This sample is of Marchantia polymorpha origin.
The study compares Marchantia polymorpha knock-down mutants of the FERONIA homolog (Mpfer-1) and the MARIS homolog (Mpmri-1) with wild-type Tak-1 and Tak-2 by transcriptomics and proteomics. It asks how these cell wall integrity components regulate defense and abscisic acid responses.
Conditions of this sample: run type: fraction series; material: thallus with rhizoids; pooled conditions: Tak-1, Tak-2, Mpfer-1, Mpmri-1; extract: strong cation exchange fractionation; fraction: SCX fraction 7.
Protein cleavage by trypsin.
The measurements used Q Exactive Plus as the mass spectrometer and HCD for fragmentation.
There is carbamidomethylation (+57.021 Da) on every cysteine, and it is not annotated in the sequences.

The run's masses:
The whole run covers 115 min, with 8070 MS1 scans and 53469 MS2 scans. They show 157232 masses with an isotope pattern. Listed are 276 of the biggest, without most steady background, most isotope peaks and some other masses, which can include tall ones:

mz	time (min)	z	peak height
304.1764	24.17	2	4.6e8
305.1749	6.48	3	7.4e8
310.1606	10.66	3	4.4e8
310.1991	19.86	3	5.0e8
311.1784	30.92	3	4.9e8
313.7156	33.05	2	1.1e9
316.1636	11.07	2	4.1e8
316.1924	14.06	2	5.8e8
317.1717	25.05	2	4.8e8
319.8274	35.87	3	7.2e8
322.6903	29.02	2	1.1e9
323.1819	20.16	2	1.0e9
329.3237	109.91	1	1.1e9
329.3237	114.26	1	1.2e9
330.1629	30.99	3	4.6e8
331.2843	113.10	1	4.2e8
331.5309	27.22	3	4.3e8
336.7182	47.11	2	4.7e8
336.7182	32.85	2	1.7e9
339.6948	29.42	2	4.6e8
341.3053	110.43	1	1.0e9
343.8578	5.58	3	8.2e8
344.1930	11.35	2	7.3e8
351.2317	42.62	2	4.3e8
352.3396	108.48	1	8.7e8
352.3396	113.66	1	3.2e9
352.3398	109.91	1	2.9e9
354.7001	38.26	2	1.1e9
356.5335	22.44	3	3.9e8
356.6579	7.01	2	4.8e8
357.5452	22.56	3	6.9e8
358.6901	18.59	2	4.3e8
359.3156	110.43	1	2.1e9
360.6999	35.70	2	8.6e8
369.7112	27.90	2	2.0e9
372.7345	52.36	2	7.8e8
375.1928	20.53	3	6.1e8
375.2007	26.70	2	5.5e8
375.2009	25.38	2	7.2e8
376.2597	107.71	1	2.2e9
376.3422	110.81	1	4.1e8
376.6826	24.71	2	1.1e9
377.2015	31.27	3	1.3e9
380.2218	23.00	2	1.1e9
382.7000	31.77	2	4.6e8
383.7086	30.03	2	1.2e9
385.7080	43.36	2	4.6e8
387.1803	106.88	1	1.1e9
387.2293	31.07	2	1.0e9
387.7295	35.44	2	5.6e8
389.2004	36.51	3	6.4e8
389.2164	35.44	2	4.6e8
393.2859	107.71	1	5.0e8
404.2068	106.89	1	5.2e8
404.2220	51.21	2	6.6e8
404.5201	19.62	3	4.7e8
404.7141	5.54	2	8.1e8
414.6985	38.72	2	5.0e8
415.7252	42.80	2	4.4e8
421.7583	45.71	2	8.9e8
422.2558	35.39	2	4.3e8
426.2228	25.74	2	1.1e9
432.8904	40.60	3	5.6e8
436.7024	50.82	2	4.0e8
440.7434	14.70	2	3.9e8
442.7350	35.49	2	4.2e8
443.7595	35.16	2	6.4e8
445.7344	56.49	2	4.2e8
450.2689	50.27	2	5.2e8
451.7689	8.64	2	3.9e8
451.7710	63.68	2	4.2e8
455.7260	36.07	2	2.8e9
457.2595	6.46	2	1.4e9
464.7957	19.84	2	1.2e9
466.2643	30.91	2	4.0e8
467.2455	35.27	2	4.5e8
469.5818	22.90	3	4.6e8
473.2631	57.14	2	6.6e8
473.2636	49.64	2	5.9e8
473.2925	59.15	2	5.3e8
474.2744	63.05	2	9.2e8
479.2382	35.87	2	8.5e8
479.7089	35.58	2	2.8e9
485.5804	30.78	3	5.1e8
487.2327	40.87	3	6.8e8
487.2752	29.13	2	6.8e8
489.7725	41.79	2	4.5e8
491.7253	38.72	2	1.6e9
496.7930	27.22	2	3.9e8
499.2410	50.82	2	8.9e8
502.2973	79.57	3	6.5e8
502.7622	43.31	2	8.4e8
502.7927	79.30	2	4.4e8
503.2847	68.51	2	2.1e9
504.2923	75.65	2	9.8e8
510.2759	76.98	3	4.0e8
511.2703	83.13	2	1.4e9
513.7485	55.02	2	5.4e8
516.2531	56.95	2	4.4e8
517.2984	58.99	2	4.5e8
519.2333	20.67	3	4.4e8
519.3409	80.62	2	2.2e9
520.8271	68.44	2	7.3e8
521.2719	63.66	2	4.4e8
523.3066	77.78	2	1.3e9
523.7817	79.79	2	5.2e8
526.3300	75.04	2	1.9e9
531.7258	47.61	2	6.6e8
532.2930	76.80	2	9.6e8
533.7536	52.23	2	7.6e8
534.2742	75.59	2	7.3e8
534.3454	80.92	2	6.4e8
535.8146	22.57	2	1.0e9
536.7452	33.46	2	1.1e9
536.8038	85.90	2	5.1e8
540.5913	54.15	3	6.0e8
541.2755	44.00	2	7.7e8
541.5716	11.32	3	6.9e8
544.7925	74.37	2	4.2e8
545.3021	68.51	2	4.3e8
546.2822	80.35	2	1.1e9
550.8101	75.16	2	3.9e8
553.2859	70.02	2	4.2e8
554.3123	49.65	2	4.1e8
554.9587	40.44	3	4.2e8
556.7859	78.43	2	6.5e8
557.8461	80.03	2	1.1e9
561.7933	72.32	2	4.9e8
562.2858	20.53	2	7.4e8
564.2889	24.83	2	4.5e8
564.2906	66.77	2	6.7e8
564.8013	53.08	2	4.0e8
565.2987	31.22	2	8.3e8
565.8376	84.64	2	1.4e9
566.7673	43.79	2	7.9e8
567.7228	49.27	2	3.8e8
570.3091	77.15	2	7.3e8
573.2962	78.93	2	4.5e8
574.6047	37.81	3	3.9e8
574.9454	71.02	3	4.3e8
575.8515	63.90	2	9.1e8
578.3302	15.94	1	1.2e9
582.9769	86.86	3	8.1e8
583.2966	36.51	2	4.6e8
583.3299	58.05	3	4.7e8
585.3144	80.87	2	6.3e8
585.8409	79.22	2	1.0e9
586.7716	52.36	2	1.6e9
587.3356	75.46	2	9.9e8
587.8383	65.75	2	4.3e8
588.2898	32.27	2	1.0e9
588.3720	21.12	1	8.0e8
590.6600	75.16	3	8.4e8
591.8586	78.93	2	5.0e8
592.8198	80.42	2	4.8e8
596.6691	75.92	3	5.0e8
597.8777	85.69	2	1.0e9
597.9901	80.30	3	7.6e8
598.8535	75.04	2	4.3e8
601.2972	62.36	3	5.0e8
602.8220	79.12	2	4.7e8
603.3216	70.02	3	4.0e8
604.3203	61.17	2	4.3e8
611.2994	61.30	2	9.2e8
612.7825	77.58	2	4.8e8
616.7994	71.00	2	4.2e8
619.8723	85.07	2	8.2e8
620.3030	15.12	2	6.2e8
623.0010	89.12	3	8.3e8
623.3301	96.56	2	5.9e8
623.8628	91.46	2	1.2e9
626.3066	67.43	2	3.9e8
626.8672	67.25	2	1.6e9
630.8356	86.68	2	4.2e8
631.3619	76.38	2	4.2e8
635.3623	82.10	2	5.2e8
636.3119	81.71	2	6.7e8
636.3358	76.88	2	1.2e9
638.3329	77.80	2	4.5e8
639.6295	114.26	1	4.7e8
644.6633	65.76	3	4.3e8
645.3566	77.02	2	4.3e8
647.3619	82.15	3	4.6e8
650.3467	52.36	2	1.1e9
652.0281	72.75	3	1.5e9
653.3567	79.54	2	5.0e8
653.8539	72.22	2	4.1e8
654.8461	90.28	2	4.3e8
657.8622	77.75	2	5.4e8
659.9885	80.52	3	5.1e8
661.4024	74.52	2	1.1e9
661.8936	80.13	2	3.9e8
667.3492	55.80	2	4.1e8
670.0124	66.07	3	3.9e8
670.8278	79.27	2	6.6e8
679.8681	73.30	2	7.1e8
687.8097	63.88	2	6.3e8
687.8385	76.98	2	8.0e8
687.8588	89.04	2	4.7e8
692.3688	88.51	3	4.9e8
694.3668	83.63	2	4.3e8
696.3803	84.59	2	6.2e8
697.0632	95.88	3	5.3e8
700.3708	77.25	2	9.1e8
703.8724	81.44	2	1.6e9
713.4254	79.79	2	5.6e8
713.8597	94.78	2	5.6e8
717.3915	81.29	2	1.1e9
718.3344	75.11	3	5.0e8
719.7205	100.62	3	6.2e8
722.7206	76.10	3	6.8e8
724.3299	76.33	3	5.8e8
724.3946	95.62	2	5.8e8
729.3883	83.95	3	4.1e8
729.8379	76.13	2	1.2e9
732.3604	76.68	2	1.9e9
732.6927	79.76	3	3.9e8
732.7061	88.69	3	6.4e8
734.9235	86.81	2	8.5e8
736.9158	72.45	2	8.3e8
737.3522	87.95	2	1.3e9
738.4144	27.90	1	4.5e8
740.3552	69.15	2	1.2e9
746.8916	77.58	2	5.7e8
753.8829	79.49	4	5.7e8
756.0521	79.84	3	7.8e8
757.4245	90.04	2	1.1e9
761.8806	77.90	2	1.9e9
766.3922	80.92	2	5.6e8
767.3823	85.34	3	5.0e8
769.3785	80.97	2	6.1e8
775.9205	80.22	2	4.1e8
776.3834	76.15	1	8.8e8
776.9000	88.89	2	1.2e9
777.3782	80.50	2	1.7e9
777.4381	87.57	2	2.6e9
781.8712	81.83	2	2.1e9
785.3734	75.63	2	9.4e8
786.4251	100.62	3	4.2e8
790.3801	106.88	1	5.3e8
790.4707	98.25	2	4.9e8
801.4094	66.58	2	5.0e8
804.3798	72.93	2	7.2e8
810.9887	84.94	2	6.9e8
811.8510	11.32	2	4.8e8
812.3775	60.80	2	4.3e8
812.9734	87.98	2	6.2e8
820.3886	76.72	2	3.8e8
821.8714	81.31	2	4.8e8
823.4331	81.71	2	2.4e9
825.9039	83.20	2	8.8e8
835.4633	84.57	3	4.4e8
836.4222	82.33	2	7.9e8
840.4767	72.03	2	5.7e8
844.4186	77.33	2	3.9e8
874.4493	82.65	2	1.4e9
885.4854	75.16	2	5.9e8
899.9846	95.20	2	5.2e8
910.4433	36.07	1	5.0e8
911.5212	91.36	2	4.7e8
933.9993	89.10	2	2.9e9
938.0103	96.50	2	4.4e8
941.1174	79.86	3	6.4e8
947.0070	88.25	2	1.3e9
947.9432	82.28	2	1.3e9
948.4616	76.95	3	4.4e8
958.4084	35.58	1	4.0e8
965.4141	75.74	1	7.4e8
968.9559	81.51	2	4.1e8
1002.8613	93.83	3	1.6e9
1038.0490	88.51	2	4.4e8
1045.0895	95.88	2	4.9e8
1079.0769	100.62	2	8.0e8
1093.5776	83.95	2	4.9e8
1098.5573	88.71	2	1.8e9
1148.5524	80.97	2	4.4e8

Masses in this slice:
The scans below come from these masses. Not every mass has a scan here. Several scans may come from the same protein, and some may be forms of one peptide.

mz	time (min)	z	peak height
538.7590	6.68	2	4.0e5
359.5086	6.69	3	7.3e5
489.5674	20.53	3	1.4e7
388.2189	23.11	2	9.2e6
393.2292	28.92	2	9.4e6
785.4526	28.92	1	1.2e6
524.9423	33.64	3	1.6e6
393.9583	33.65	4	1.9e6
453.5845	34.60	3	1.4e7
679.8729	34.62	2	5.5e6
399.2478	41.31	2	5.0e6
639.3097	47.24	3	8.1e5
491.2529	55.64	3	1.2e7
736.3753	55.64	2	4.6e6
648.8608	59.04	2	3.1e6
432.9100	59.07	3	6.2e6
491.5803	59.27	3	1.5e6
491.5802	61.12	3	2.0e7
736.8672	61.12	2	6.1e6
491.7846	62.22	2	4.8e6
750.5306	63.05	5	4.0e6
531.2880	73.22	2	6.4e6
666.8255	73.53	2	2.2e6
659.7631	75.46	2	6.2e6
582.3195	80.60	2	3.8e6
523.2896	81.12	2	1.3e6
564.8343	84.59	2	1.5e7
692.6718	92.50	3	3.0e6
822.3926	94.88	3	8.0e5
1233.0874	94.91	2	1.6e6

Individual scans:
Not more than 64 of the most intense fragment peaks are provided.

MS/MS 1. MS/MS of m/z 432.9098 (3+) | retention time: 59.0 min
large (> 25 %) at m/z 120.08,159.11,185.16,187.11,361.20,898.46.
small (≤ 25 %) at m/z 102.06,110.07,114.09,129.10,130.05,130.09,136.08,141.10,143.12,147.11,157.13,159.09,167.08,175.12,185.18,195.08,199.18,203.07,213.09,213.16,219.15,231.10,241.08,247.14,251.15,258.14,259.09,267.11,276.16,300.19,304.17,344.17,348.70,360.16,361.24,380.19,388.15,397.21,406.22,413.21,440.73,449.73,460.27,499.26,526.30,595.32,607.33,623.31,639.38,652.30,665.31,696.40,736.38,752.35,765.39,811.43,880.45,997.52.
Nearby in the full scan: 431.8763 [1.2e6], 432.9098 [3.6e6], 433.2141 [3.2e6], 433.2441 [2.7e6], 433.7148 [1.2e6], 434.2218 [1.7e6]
Proposed peptides:
* SVLVSN[+0.9840]GILHEK (prob. 99%)
Peak labels:
102.06 imm. E
110.07 imm. H
129.10 y1-H2O
130.09 y1-NH3
147.11 y1
159.11 a2
185.16 VL-CO internal
187.11 b2
203.07 SN[+0.9840] internal
213.16 VL internal
251.15 LH internal
258.14 y2-H2O
267.11 HE internal
276.16 y2
300.19 b3
348.70 y6^2
380.19 LHE internal
397.21 y7-H2O^2
406.22 y7^2
413.21 y3
440.73 y8-H2O^2
449.73 y8^2
499.26 y9^2
526.30 y4
639.38 y5
696.40 y6
811.43 y7
880.45 y8-H2O
898.46 y8
997.52 y9

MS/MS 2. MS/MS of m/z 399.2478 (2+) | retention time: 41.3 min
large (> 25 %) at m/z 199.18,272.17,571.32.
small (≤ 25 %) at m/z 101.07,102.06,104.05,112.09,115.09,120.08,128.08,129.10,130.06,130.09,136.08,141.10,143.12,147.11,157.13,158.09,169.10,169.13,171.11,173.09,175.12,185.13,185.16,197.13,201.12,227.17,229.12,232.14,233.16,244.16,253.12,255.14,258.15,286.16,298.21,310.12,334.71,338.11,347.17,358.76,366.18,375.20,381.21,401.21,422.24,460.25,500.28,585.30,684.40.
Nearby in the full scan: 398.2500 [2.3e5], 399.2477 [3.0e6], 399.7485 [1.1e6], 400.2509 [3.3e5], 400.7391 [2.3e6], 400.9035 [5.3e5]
Proposed peptides:
* LLAVEPR (prob. 99%)
Peak labels:
102.06 imm. E
112.09 imm. R-NH3
143.12 AV-CO internal
157.13 LA-CO internal
158.09 y1-NH3
171.11 AV internal
175.12 y1
185.13 LA internal
199.18 a2
201.12 VE-CO internal
227.17 b2
229.12 VE internal
255.14 y2-NH3
272.17 y2
286.16 y5^2
298.21 b3
401.21 y3
500.28 y4
571.32 y5
684.40 y6

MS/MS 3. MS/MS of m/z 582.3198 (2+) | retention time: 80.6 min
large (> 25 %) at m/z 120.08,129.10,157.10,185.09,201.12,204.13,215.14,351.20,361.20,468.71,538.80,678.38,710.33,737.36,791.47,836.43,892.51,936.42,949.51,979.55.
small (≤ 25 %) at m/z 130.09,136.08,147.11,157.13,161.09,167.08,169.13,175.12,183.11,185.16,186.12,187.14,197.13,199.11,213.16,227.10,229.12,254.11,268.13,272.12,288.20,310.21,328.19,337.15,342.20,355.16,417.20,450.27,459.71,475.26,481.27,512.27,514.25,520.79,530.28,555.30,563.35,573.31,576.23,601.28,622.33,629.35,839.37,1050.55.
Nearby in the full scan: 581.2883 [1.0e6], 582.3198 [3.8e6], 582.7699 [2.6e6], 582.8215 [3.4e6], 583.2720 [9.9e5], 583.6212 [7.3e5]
Proposed peptides:
* SPSTLDLVFGK (prob. 99%)
Peak labels:
120.08 imm. F
129.10 y1-H2O
130.09 y1-NH3
147.11 y1
157.10 a2
167.08 b2-H2O
185.09 b2
185.16 LV-CO internal
186.12 y2-H2O
187.14 TL-CO internal
197.13 TL-H2O internal
201.12 LD-CO internal
204.13 y2
213.16 LV internal
215.14 TL internal
229.12 LD internal
254.11 b3-H2O
272.12 b3
328.19 DLV internal
342.20 LDL internal
351.20 y3
355.16 b4-H2O
417.20 STLD internal
450.27 y4
481.27 y9-H2O^2
514.25 PSTLD internal
530.28 y10-NH3^2
538.80 y10^2
563.35 y5
573.31 precursor-H2O^2
601.28 b6
678.38 y6
791.47 y7
892.51 y8
979.55 y9

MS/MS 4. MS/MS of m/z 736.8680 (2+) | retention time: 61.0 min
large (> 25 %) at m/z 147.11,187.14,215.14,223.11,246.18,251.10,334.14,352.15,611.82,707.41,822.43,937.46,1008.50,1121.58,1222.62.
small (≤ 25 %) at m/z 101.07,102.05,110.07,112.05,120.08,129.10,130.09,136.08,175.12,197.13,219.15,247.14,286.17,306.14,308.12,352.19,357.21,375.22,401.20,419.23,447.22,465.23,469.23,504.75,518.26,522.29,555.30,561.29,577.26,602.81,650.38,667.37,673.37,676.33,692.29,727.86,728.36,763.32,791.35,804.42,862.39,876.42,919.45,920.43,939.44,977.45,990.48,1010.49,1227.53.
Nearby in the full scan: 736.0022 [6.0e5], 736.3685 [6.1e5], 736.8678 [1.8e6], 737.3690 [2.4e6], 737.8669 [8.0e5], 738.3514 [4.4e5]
Proposed peptides:
* SYTLADN[+0.9840]GKFEVK (prob. 99%)
Peak labels:
102.05 imm. E
120.08 imm. F
129.10 y1-H2O
130.09 y1-NH3
136.08 imm. Y
147.11 y1
187.14 TL-CO internal
197.13 TL-H2O internal
215.14 TL internal
223.11 a2
246.18 y2
251.10 b2
286.17 TLA internal
334.14 b3-H2O
352.15 b3
357.21 y3-H2O
375.22 y3
401.20 TLAD internal
447.22 b4-H2O
465.23 b4
469.23 y8^2
504.75 y9^2
518.26 b5-H2O
522.29 y4
561.29 y10^2
602.81 y11-H2O^2
611.82 y11^2
650.38 y5
707.41 y6
727.86 precursor-H2O^2
728.36 precursor-NH3^2
804.42 y7-H2O
822.43 y7
919.45 y8-H2O
920.43 y8-NH3
937.46 y8
990.48 y9-H2O
1008.50 y9
1121.58 y10
1222.62 y11

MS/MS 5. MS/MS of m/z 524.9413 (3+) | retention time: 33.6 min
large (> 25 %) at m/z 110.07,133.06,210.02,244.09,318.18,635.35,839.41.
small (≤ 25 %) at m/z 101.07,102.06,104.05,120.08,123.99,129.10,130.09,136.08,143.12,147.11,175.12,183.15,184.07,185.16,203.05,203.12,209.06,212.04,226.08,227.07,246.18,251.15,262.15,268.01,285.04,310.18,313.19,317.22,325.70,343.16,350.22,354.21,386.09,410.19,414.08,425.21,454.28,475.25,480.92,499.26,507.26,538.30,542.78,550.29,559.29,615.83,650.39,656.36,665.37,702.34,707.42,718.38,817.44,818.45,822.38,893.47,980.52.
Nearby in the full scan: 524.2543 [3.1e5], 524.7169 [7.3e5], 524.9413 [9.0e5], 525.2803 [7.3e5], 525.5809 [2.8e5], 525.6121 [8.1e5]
Proposed peptides:
* DQVLHSGEGPVHAVK (prob. 99%)
Peak labels:
101.07 imm. Q
102.06 imm. E
110.07 imm. H
129.10 y1-H2O
130.09 y1-NH3
147.11 y1
226.08 b2-H2O
227.07 b2-NH3
244.09 b2
246.18 y2
317.22 y3
325.70 y6^2
343.16 b3
350.22 VLH internal
354.21 y7^2
454.28 y4
550.29 y11-H2O^2
559.29 y11^2
615.83 y12^2
650.39 y6
656.36 y13-H2O^2
665.37 y13^2
707.42 y7
818.45 y8-H2O
893.47 y9
980.52 y10

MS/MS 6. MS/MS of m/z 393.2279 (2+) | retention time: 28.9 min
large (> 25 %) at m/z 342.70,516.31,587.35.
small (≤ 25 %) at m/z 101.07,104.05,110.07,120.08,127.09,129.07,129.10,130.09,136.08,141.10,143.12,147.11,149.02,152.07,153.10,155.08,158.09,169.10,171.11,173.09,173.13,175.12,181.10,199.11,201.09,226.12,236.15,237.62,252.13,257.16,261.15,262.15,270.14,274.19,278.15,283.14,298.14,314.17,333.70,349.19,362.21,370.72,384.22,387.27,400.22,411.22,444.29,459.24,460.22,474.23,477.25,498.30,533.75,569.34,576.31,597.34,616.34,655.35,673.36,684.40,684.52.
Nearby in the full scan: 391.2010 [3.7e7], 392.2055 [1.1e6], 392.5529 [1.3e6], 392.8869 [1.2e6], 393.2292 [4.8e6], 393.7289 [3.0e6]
Proposed peptides:
* TPAELVR (prob. 99%)
Peak labels:
141.10 PA-CO internal
158.09 y1-NH3
169.10 PA internal
171.11 a2
173.09 AE-CO internal
175.12 y1
181.10 b2-H2O
199.11 b2
201.09 AE internal
252.13 b3-H2O
257.16 y2-NH3
270.14 b3
274.19 y2
298.14 PAE internal
314.17 AEL internal
333.70 y6-H2O^2
342.70 y6^2
384.22 precursor-H2O^2
387.27 y3
411.22 PAEL internal
498.30 y4-H2O
516.31 y4
569.34 y5-H2O
587.35 y5
684.40 y6

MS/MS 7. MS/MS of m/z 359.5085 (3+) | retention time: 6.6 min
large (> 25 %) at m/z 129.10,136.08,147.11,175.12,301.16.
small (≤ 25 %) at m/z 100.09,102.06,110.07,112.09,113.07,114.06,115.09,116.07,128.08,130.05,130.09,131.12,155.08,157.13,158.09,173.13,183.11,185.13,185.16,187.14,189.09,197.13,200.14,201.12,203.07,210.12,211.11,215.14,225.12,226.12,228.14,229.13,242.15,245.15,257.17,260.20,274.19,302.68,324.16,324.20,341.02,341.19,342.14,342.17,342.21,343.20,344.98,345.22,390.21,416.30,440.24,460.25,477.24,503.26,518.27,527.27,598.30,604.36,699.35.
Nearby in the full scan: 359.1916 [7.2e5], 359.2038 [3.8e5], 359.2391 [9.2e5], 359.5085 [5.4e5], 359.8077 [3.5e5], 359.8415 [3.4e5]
Proposed peptides:
* VYDTASHQR (prob. 99%)
Peak labels:
110.07 imm. H
112.09 imm. R-NH3
136.08 imm. Y
158.09 y1-NH3
175.12 y1
440.24 y3
527.27 y4
598.30 y5
699.35 y6

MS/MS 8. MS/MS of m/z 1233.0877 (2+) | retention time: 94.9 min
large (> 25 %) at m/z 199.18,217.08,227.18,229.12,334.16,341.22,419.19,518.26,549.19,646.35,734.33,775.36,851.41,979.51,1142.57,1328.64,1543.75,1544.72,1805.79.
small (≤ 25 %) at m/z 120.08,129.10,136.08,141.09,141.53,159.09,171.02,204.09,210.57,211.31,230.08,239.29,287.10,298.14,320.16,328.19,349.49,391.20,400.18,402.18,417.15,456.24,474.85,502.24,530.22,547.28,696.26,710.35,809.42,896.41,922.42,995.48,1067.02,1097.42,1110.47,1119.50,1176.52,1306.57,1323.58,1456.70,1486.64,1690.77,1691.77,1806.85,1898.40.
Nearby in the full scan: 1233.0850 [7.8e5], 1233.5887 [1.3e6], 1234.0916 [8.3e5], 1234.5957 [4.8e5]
Proposed peptides:
* LINDGFDFSQWYKPTGYVSEV (prob. 99%)
Peak labels:
120.08 imm. F
136.08 imm. Y
159.09 imm. W
199.18 a2
217.08 SE internal
227.18 b2
229.12 y2-H2O
230.08 ND internal
287.10 NDG internal
320.16 GYV internal
334.16 y3
341.22 b3
400.18 INDG internal
402.18 SQW internal
419.19 PTGY internal
456.24 b4
518.26 PTGYV internal
775.36 b7
851.41 y8
922.42 b8
979.51 y9
1119.50 b10-H2O
1142.57 y10
1176.52 y20^2
1306.57 b11-NH3
1323.58 b11
1328.64 y11
1456.70 y12
1486.64 b12
1543.75 y13

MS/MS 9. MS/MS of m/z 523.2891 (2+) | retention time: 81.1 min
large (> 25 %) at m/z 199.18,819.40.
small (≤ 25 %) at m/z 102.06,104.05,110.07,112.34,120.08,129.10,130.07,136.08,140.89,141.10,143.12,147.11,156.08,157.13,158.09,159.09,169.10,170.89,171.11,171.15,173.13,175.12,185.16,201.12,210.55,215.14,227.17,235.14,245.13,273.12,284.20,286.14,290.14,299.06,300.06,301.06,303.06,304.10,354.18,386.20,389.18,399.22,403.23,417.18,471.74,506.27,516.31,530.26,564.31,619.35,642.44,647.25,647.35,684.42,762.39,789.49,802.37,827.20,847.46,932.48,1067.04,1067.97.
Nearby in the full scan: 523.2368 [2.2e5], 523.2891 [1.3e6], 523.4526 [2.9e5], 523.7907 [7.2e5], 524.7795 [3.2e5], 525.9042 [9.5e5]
Proposed peptides:
* LLGDMLLDR (prob. 99%)
Peak labels:
104.05 imm. M
143.12 LG-CO internal
158.09 y1-NH3
171.11 LG internal
175.12 y1
199.18 a2
227.17 b2
245.13 ML internal
273.12 y2-NH3
284.20 b3
286.14 LGD internal
290.14 y2
304.10 GDM internal
386.20 y3-NH3
399.22 b4
403.23 y3
417.18 LGDM internal
516.31 y4
530.26 b5
647.35 y5
802.37 y7-NH3
819.40 y7
932.48 y8

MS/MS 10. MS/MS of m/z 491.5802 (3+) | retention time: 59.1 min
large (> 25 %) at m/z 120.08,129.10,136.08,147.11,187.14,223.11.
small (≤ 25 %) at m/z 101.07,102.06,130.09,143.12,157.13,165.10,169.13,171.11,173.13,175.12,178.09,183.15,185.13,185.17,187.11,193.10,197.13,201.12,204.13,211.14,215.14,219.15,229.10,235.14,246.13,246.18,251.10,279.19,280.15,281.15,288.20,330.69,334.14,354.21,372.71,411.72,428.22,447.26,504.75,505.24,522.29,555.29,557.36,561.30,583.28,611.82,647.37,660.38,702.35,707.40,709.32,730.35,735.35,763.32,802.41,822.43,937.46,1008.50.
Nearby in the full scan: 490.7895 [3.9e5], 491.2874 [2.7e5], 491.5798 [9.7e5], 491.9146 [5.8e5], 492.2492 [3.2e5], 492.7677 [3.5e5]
Same neutral mass as scan 4, at another charge, but 2 min earlier. Recurring here: that scan's y4, y6, y7, y8, y9, y9^2, y10^2 and y11^2.
Proposed peptides:
* SYTLADN[+0.9840]GKFEVK (prob. 99%)
Peak labels:
102.06 imm. E
120.08 imm. F
129.10 y1-H2O
130.09 y1-NH3
136.08 imm. Y
147.11 y1
157.13 LA-CO internal
185.13 LA internal
187.14 TL-CO internal
197.13 TL-H2O internal
215.14 TL internal
223.11 a2
246.18 y2
251.10 b2
334.14 b3-H2O
354.21 y6^2
411.72 y7^2
504.75 y9^2
522.29 y4
561.30 y10^2
611.82 y11^2
707.40 y6
822.43 y7
937.46 y8
1008.50 y9

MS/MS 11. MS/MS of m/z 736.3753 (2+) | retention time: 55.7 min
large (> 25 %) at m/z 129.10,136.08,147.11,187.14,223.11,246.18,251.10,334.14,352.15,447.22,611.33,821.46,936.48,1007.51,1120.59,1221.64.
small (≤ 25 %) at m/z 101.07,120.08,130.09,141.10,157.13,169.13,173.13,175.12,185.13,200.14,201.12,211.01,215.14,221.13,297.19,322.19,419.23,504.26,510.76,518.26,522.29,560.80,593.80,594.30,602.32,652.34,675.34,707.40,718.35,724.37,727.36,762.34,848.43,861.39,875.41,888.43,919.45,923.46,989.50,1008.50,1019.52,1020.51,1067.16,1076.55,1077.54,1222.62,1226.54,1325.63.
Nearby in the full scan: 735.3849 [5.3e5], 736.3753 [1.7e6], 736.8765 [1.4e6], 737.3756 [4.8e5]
Relative to scan 10, this peptide measures about 0.98 Da lighter. Shared peaks include scan 10's b2, y1, y2, y4 and y6. Shifted by that mass, divided by the ion's charge: that scan's y7 to 821.46, y8 to 936.48, y9 to 1007.51, y9^2 to 504.26, y10^2 to 560.80.
Proposed peptides:
* SYTLADNGKFEVK (prob. 99%)
Peak labels:
120.08 imm. F
129.10 y1-H2O
130.09 y1-NH3
136.08 imm. Y
147.11 y1
157.13 LA-CO internal
185.13 LA internal
187.14 TL-CO internal
215.14 TL internal
223.11 a2
246.18 y2
251.10 b2
334.14 b3-H2O
352.15 b3
447.22 b4-H2O
504.26 y9^2
518.26 b5-H2O
522.29 y4
560.80 y10^2
602.32 y11-H2O^2
611.33 y11^2
707.40 y6
821.46 y7
919.45 y8-NH3
936.48 y8
989.50 y9-H2O
1007.51 y9
1120.59 y10
1221.64 y11
1325.63 b12

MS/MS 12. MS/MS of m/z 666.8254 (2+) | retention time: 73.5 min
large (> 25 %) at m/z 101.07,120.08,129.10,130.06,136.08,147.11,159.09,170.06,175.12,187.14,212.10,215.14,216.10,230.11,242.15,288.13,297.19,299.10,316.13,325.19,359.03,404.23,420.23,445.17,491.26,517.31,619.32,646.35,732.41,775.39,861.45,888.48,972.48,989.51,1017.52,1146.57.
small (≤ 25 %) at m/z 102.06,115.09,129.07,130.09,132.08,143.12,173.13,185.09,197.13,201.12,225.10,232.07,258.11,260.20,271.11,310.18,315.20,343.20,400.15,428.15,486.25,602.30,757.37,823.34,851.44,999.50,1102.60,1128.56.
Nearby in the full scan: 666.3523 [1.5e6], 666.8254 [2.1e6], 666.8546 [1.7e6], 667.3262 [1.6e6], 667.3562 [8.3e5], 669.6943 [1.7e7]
Proposed peptides:
* WEEIEELSAAR (prob. 99%)
Peak labels:
102.06 imm. E
159.09 imm. W
175.12 y1
288.13 a2
316.13 b2
404.23 y4
445.17 b3
517.31 y5
646.35 y6
775.39 y7
888.48 y8
999.50 y9-H2O
1017.52 y9
1128.56 y10-H2O
1146.57 y10
Likely co-fragmented peptide: GATLQEIQACLK, 2+, precursor 666.35. Ions: b2 129.07, y1 147.11, b3 230.11, y2 260.20, b4 343.20, y3 420.23, y4 491.26, y5 619.32, y6 732.41, y7 861.45, y8 989.51

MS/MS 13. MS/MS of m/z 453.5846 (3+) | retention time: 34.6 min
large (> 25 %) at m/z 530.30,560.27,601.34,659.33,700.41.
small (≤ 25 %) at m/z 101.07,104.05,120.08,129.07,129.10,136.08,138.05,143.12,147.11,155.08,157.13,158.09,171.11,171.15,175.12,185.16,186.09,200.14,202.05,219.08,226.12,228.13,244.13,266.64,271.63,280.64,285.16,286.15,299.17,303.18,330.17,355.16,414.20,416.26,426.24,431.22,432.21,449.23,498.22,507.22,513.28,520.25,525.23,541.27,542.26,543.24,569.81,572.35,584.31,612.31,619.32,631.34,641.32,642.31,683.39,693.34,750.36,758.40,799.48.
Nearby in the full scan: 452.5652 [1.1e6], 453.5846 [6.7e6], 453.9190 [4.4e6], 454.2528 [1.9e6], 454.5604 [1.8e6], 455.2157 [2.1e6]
Proposed peptides:
* KDSTQVVANLQR (prob. 99%)
Peak labels:
101.07 imm. Q
143.12 VA-CO internal
158.09 y1-NH3
171.11 VA internal
175.12 y1
186.09 AN internal
200.14 QV-CO internal
226.12 b2-H2O
228.13 QV internal
244.13 b2
271.63 b5-H2O^2
280.64 b5^2
285.16 VAN internal
286.15 y2-NH3
299.17 ANL internal
303.18 y2
330.17 b6^2
414.20 b4-H2O
416.26 y3
432.21 b4
513.28 y4-NH3
530.30 y4
542.26 b5-H2O
543.24 b5-NH3
560.27 b5
584.31 y5-NH3
601.34 y5
631.34 a6
641.32 b6-H2O
642.31 b6-NH3
659.33 b6
683.39 y6-NH3
700.41 y6
758.40 b7
799.48 y7

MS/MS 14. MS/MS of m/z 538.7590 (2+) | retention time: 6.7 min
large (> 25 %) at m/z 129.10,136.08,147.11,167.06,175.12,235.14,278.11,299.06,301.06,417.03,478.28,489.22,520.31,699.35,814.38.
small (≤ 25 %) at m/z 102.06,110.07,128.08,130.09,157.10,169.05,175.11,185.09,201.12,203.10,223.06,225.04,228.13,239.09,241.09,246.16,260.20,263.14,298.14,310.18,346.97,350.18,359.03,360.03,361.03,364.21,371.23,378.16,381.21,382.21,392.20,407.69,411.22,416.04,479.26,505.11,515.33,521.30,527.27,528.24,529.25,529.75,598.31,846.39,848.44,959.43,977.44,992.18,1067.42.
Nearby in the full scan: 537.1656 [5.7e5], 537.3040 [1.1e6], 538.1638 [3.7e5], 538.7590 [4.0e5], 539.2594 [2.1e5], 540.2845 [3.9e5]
Same neutral mass as scan 7, at another charge and at about the same time. Recurring here: that scan's y1, y4, y5 and y6.
Proposed peptides:
* VYDTASHQR (prob. 99%)
Peak labels:
110.07 imm. H
136.08 imm. Y
175.12 y1
235.14 a2
263.14 b2
350.18 y6^2
378.16 b3
407.69 y7^2
489.22 y8^2
527.27 y4
529.75 precursor-H2O^2
598.31 y5
699.35 y6
814.38 y7
959.43 y8-H2O
977.44 y8

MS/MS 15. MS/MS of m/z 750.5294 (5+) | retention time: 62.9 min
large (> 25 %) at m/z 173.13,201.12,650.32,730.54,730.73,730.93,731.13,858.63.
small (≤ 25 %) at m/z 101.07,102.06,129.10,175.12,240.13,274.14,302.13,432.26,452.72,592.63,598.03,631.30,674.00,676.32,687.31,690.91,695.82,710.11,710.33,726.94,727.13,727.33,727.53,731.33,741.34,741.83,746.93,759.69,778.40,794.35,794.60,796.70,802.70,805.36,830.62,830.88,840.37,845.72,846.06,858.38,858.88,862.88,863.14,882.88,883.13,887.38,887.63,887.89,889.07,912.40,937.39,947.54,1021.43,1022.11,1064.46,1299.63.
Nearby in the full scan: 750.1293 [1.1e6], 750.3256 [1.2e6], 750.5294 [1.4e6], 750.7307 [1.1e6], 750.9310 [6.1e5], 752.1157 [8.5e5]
Proposed peptides: no reliable match

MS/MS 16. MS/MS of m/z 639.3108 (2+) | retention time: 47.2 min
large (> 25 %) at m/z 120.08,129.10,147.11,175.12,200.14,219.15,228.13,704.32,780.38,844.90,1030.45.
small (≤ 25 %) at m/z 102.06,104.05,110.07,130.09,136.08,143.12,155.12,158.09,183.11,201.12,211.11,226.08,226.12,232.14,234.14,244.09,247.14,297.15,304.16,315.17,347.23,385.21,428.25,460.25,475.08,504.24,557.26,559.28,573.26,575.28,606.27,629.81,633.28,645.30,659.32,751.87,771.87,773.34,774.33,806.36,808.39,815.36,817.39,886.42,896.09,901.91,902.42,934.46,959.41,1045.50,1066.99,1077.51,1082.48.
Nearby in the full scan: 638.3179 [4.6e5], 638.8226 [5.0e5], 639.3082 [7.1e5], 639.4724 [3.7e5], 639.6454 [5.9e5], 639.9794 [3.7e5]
Proposed peptides: no confident match

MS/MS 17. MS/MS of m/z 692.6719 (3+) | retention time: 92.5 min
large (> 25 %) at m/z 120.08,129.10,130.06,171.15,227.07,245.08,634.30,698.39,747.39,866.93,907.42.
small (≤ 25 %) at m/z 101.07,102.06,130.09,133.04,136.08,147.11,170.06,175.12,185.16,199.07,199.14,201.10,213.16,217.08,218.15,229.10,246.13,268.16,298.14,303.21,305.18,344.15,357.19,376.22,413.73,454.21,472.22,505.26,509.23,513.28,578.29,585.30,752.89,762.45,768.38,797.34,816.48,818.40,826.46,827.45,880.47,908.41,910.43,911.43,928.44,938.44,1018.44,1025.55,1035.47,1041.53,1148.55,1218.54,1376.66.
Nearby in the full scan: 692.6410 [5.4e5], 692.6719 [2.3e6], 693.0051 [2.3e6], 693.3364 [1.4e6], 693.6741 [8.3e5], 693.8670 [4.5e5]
Proposed peptides:
* EDVPMKDLLQCLEEASAK (prob. 99%)
Peak labels:
101.07 imm. Q
102.06 a1
129.10 y1-H2O
130.09 y1-NH3
133.04 imm. C(cam)
147.11 y1
201.10 PM-CO internal
217.08 a2
218.15 y2
227.07 b2-H2O
229.10 PM internal
245.08 b2
305.18 y3
344.15 b3
357.19 PMK internal
376.22 y4
454.21 y8^2
472.22 PMKD internal
505.26 y5
509.23 y9-H2O^2
578.29 y15^3
585.30 PMKDL internal
634.30 y6
698.39 PMKDLL internal
747.39 y7
752.89 y13^2
797.34 b7-H2O
818.40 y14^2
866.93 y15^2
907.42 y8
910.43 b8-H2O
928.44 b8
1018.44 y9-NH3
1035.47 y9
1041.53 b9
1148.55 y10
1376.66 y12

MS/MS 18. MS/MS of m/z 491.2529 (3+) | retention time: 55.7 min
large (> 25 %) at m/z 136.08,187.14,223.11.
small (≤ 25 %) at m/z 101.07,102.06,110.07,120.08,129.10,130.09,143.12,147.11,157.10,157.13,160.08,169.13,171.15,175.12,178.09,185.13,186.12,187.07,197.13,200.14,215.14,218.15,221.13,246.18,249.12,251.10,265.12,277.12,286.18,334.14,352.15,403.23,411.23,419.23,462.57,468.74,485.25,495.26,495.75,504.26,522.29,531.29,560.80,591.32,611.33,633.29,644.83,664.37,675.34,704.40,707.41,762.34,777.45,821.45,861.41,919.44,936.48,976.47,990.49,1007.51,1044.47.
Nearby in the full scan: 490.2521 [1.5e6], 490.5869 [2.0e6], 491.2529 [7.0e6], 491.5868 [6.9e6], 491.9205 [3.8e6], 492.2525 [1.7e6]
The same neutral mass as scan 11, in a different charge state and at about the same time. Recurring here: that scan's y4, y6, y7, y8, y9, y9^2, y10^2 and y11^2.
Proposed peptides:
* SYTLADNGKFEVK (prob. 99%)
Peak labels:
102.06 imm. E
120.08 imm. F
129.10 y1-H2O
130.09 y1-NH3
136.08 imm. Y
147.11 y1
157.13 LA-CO internal
185.13 LA internal
186.12 GK internal
187.07 AD internal
187.14 TL-CO internal
197.13 TL-H2O internal
215.14 TL internal
223.11 a2
246.18 y2
249.12 FE-CO internal
251.10 b2
265.12 YT internal
277.12 FE internal
286.18 TLA internal
334.14 b3-H2O
352.15 b3
411.23 y7^2
468.74 y8^2
485.25 precursor-H2O^3
495.26 y9-H2O^2
495.75 y9-NH3^2
504.26 y9^2
522.29 y4
560.80 y10^2
611.33 y11^2
707.41 y6
821.45 y7
936.48 y8
990.49 y9-NH3
1007.51 y9

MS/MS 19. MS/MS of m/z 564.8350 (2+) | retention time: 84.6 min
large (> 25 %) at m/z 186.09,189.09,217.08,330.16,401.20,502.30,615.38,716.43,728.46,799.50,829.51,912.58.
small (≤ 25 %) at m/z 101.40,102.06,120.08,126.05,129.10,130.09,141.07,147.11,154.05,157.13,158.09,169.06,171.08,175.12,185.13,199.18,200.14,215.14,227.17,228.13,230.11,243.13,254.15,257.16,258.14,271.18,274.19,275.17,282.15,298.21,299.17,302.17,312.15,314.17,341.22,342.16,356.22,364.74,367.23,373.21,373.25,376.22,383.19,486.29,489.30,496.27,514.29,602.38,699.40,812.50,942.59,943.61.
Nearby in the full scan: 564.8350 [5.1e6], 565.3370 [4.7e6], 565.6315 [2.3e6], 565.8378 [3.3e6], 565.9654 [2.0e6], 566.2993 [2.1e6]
Proposed peptides:
* SELAILEVVR (prob. 99%)
Peak labels:
102.06 imm. E
157.13 LA-CO internal
158.09 y1-NH3
175.12 y1
185.13 LA internal
189.09 a2
199.18 IL-CO internal
215.14 EL-CO internal
217.08 b2
227.17 IL internal
243.13 EL internal
257.16 y2-NH3
274.19 y2
298.21 LAI internal
302.17 a3
312.15 b3-H2O
314.17 ELA internal
330.16 b3
364.74 y6^2
373.21 a4
373.25 y3
383.19 b4-H2O
401.20 b4
486.29 a5
496.27 b5-H2O
502.30 y4
514.29 b5
615.38 y5
728.46 y6
799.50 y7
912.58 y8

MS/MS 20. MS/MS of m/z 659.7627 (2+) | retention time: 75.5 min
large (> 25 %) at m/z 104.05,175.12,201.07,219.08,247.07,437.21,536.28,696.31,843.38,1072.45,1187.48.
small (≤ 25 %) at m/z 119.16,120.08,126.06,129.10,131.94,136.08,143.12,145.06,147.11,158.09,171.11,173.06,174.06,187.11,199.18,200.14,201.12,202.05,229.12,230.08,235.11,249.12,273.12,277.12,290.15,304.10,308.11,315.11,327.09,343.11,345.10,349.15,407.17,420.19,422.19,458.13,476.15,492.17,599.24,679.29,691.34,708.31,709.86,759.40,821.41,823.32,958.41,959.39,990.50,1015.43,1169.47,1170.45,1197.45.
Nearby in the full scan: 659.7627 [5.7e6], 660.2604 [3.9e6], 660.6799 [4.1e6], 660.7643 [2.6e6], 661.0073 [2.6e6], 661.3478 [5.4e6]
Proposed peptides:
* MDGGDFCVFDR (prob. 99%)
Peak labels:
104.05 imm. M
120.08 imm. F
145.06 DG-CO internal
158.09 y1-NH3
173.06 DG internal
175.12 y1
219.08 a2
230.08 DGG internal
247.07 b2
273.12 y2-NH3
290.15 y2
304.10 b3
308.11 FC internal
343.11 b4-H2O
345.10 DGGD internal
407.17 FCV internal
420.19 y3-NH3
422.19 y6^2
437.21 y3
458.13 b5-H2O
476.15 b5
536.28 y4
679.29 y5-NH3
696.31 y5
843.38 y6
958.41 y7
1015.43 y8
1072.45 y9
1169.47 y10-H2O
1170.45 y10-NH3
1187.48 y10

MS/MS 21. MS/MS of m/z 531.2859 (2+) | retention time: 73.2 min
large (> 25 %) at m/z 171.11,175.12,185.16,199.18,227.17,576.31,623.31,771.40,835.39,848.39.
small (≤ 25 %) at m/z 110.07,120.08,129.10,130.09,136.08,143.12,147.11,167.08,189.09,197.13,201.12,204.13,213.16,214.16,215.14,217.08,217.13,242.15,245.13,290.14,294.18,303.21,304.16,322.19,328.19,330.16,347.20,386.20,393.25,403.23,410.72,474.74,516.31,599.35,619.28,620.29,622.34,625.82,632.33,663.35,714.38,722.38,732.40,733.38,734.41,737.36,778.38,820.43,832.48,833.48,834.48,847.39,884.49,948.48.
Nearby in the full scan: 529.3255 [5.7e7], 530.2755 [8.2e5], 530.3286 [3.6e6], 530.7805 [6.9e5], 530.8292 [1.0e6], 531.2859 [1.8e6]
Compared with scan 9, this peptide measures about 15.99 Da heavier. Shared peaks include that scan's b2, y1, y2, y3 and y4. Moved by the same mass: scan 9's y5 to 663.35, y7 to 835.39, y8 to 948.48.
Proposed peptides:
* LLGDM[+15.9949]LLDR (prob. 99%)
Peak labels:
175.12 y1
199.18 a2
227.17 b2
290.14 y2
386.20 y3-NH3
403.23 y3
474.74 y8^2
516.31 y4
599.35 y5-CH4SO
663.35 y5
714.38 y6-CH4SO
771.40 y7-CH4SO
778.38 y6
835.39 y7
948.48 y8

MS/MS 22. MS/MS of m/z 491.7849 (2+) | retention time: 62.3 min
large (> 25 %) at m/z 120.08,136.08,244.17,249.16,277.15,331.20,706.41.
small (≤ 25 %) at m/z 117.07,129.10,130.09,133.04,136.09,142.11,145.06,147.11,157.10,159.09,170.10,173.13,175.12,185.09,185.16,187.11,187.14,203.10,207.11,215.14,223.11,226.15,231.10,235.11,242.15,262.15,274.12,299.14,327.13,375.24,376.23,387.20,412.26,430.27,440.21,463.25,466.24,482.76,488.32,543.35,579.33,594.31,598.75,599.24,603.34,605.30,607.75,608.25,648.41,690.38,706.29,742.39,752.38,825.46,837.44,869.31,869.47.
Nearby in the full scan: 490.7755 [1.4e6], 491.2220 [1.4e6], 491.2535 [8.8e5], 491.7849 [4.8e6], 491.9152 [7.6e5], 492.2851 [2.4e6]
Proposed peptides:
* LYYIVSPK (prob. 99%)
Peak labels:
129.10 y1-H2O
130.09 y1-NH3
136.08 imm. Y
147.11 y1
157.10 SP-CO internal
185.09 SP internal
187.11 VS internal
226.15 y2-H2O
244.17 y2
249.16 a2
277.15 b2
299.14 YY-CO internal
327.13 YY internal
331.20 y3
376.23 YIV internal
412.26 y4-H2O
430.27 y4
440.21 b3
463.25 YIVS internal
543.35 y5
706.41 y6
869.47 y7
Likely co-fragmented peptide: GSFSDIISR, 2+, precursor 491.25. Ions: b2 145.06, y1 175.12, y2 262.15, y3 375.24, y4 488.32, y5 603.34, y6 690.38, y7 837.44

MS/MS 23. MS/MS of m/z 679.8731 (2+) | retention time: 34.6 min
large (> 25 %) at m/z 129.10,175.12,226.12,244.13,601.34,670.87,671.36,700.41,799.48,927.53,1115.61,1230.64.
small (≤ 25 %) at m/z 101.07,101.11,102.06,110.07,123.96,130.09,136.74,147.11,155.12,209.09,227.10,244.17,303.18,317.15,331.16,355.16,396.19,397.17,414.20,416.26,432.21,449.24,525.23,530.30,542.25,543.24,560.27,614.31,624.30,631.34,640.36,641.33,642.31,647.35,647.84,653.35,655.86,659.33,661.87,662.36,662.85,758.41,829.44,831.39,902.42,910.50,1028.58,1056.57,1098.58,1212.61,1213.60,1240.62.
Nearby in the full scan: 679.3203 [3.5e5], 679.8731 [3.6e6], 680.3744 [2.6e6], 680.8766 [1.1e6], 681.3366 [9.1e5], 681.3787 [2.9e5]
Same neutral mass as scan 13, in a different charge state and at about the same time. Recurring here: scan 13's b7, y1, y2, y3, y4, y5, y6 and y7.
Proposed peptides:
* KDSTQVVANLQR (prob. 99%)
Peak labels:
101.07 imm. Q
101.11 a1
175.12 y1
226.12 b2-H2O
227.10 b2-NH3
244.13 b2
303.18 y2
317.15 STQ internal
331.16 b3
414.20 b4-H2O
416.26 y3
432.21 b4
530.30 y4
542.25 b5-H2O
543.24 b5-NH3
560.27 b5
601.34 y5
631.34 a6
641.33 b6-H2O
642.31 b6-NH3
659.33 b6
670.87 precursor-H2O^2
671.36 precursor-NH3^2
700.41 y6
758.41 b7
799.48 y7
829.44 b8
910.50 y8-NH3
927.53 y8
1028.58 y9
1056.57 b10
1098.58 y10-NH3
1115.61 y10
1230.64 y11

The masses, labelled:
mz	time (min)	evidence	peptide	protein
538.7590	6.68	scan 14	VYDTASHQR	Vacuolar protein sorting-associated protein 41 homolog (A0AAF6BM62)
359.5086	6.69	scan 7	VYDTASHQR	Vacuolar protein sorting-associated protein 41 homolog (A0AAF6BM62)
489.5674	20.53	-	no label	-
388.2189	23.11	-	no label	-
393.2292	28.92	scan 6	TPAELVR	Mo25-like protein (A0AAF6BUS1)
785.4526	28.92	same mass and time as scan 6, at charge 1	TPAELVR	Mo25-like protein (A0AAF6BUS1)
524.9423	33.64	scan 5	DQVLHSGEGPVHAVK	Vacuolar protein sorting-associated protein 41 homolog (A0AAF6BM62)
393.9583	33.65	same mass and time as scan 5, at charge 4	DQVLHSGEGPVHAVK	Vacuolar protein sorting-associated protein 41 homolog (A0AAF6BM62)
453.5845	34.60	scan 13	KDSTQVVANLQR	Mo25-like protein (A0AAF6BUS1)
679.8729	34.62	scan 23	KDSTQVVANLQR	Mo25-like protein (A0AAF6BUS1)
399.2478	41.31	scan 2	LLAVEPR	DNA damage-binding protein 1 (A0AAF6ALB3)
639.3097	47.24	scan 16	no label	-
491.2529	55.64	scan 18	SYTLADNGKFEVK	Lipid-binding serum glycoprotein N-terminal domain-containing protein (A0A176WK58)
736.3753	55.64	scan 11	SYTLADNGKFEVK	Lipid-binding serum glycoprotein N-terminal domain-containing protein (A0A176WK58)
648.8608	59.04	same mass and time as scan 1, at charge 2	SVLVSN[+0.9840]GILHEK	Inositol-1-monophosphatase (A0AAF6B3L8)
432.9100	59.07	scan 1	SVLVSN[+0.9840]GILHEK	Inositol-1-monophosphatase (A0AAF6B3L8)
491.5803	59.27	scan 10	SYTLADN[+0.9840]GKFEVK	Lipid-binding serum glycoprotein N-terminal domain-containing protein (A0A176WK58)
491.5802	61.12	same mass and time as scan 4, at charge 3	SYTLADN[+0.9840]GKFEVK	Lipid-binding serum glycoprotein N-terminal domain-containing protein (A0A176WK58)
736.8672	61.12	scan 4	SYTLADN[+0.9840]GKFEVK	Lipid-binding serum glycoprotein N-terminal domain-containing protein (A0A176WK58)
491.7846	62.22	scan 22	LYYIVSPK	Vacuolar protein sorting-associated protein 41 homolog (A0AAF6BM62)
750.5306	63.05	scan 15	no label	-
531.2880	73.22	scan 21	LLGDM[+15.9949]LLDR	Mo25-like protein (A0AAF6BUS1)
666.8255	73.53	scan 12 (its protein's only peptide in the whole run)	WEEIEELSAAR	CP12 domain-containing protein (A0A176VKN9) (rests on one peptide)
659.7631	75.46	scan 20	MDGGDFCVFDR	Inositol-1-monophosphatase (A0AAF6B3L8)
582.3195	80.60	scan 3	SPSTLDLVFGK	DNA damage-binding protein 1 (A0AAF6ALB3)
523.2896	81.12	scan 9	LLGDMLLDR	Mo25-like protein (A0AAF6BUS1)
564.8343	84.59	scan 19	SELAILEVVR	Inositol-1-monophosphatase (A0AAF6B3L8)
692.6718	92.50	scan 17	EDVPMKDLLQCLEEASAK	Inositol-1-monophosphatase (A0AAF6B3L8)
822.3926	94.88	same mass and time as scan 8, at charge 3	LINDGFDFSQWYKPTGYVSEV	Inositol-1-monophosphatase (A0AAF6B3L8)
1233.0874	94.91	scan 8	LINDGFDFSQWYKPTGYVSEV	Inositol-1-monophosphatase (A0AAF6B3L8)

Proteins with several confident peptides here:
- Scans 1, 8, 17, 19 and 20: 5 peptides of Inositol-1-monophosphatase (Mp_3g22450, A0AAF6B3L8). These scans cover residues 84-101, 132-141, 321-343 and 355-375 of its 375 residues.
- Scans 2 and 3: 2 peptides of DNA damage-binding protein 1 (Mp_1g04070, A0AAF6ALB3). These scans cover residues 48-58 and 153-159 of its 1378 residues.
- Scans 5, 7, 14 and 22: 3 peptides of Vacuolar protein sorting-associated protein 41 homolog (Mp_6g00750, A0AAF6BM62). These scans cover residues 178-192, 208-216 and 403-410 of its 1012 residues.
- Scans 6, 9, 13, 21 and 23: 3 peptides of Mo25-like protein (Mp_7g00510, A0AAF6BUS1). These scans cover residues 11-17, 102-113 and 239-247 of its 348 residues.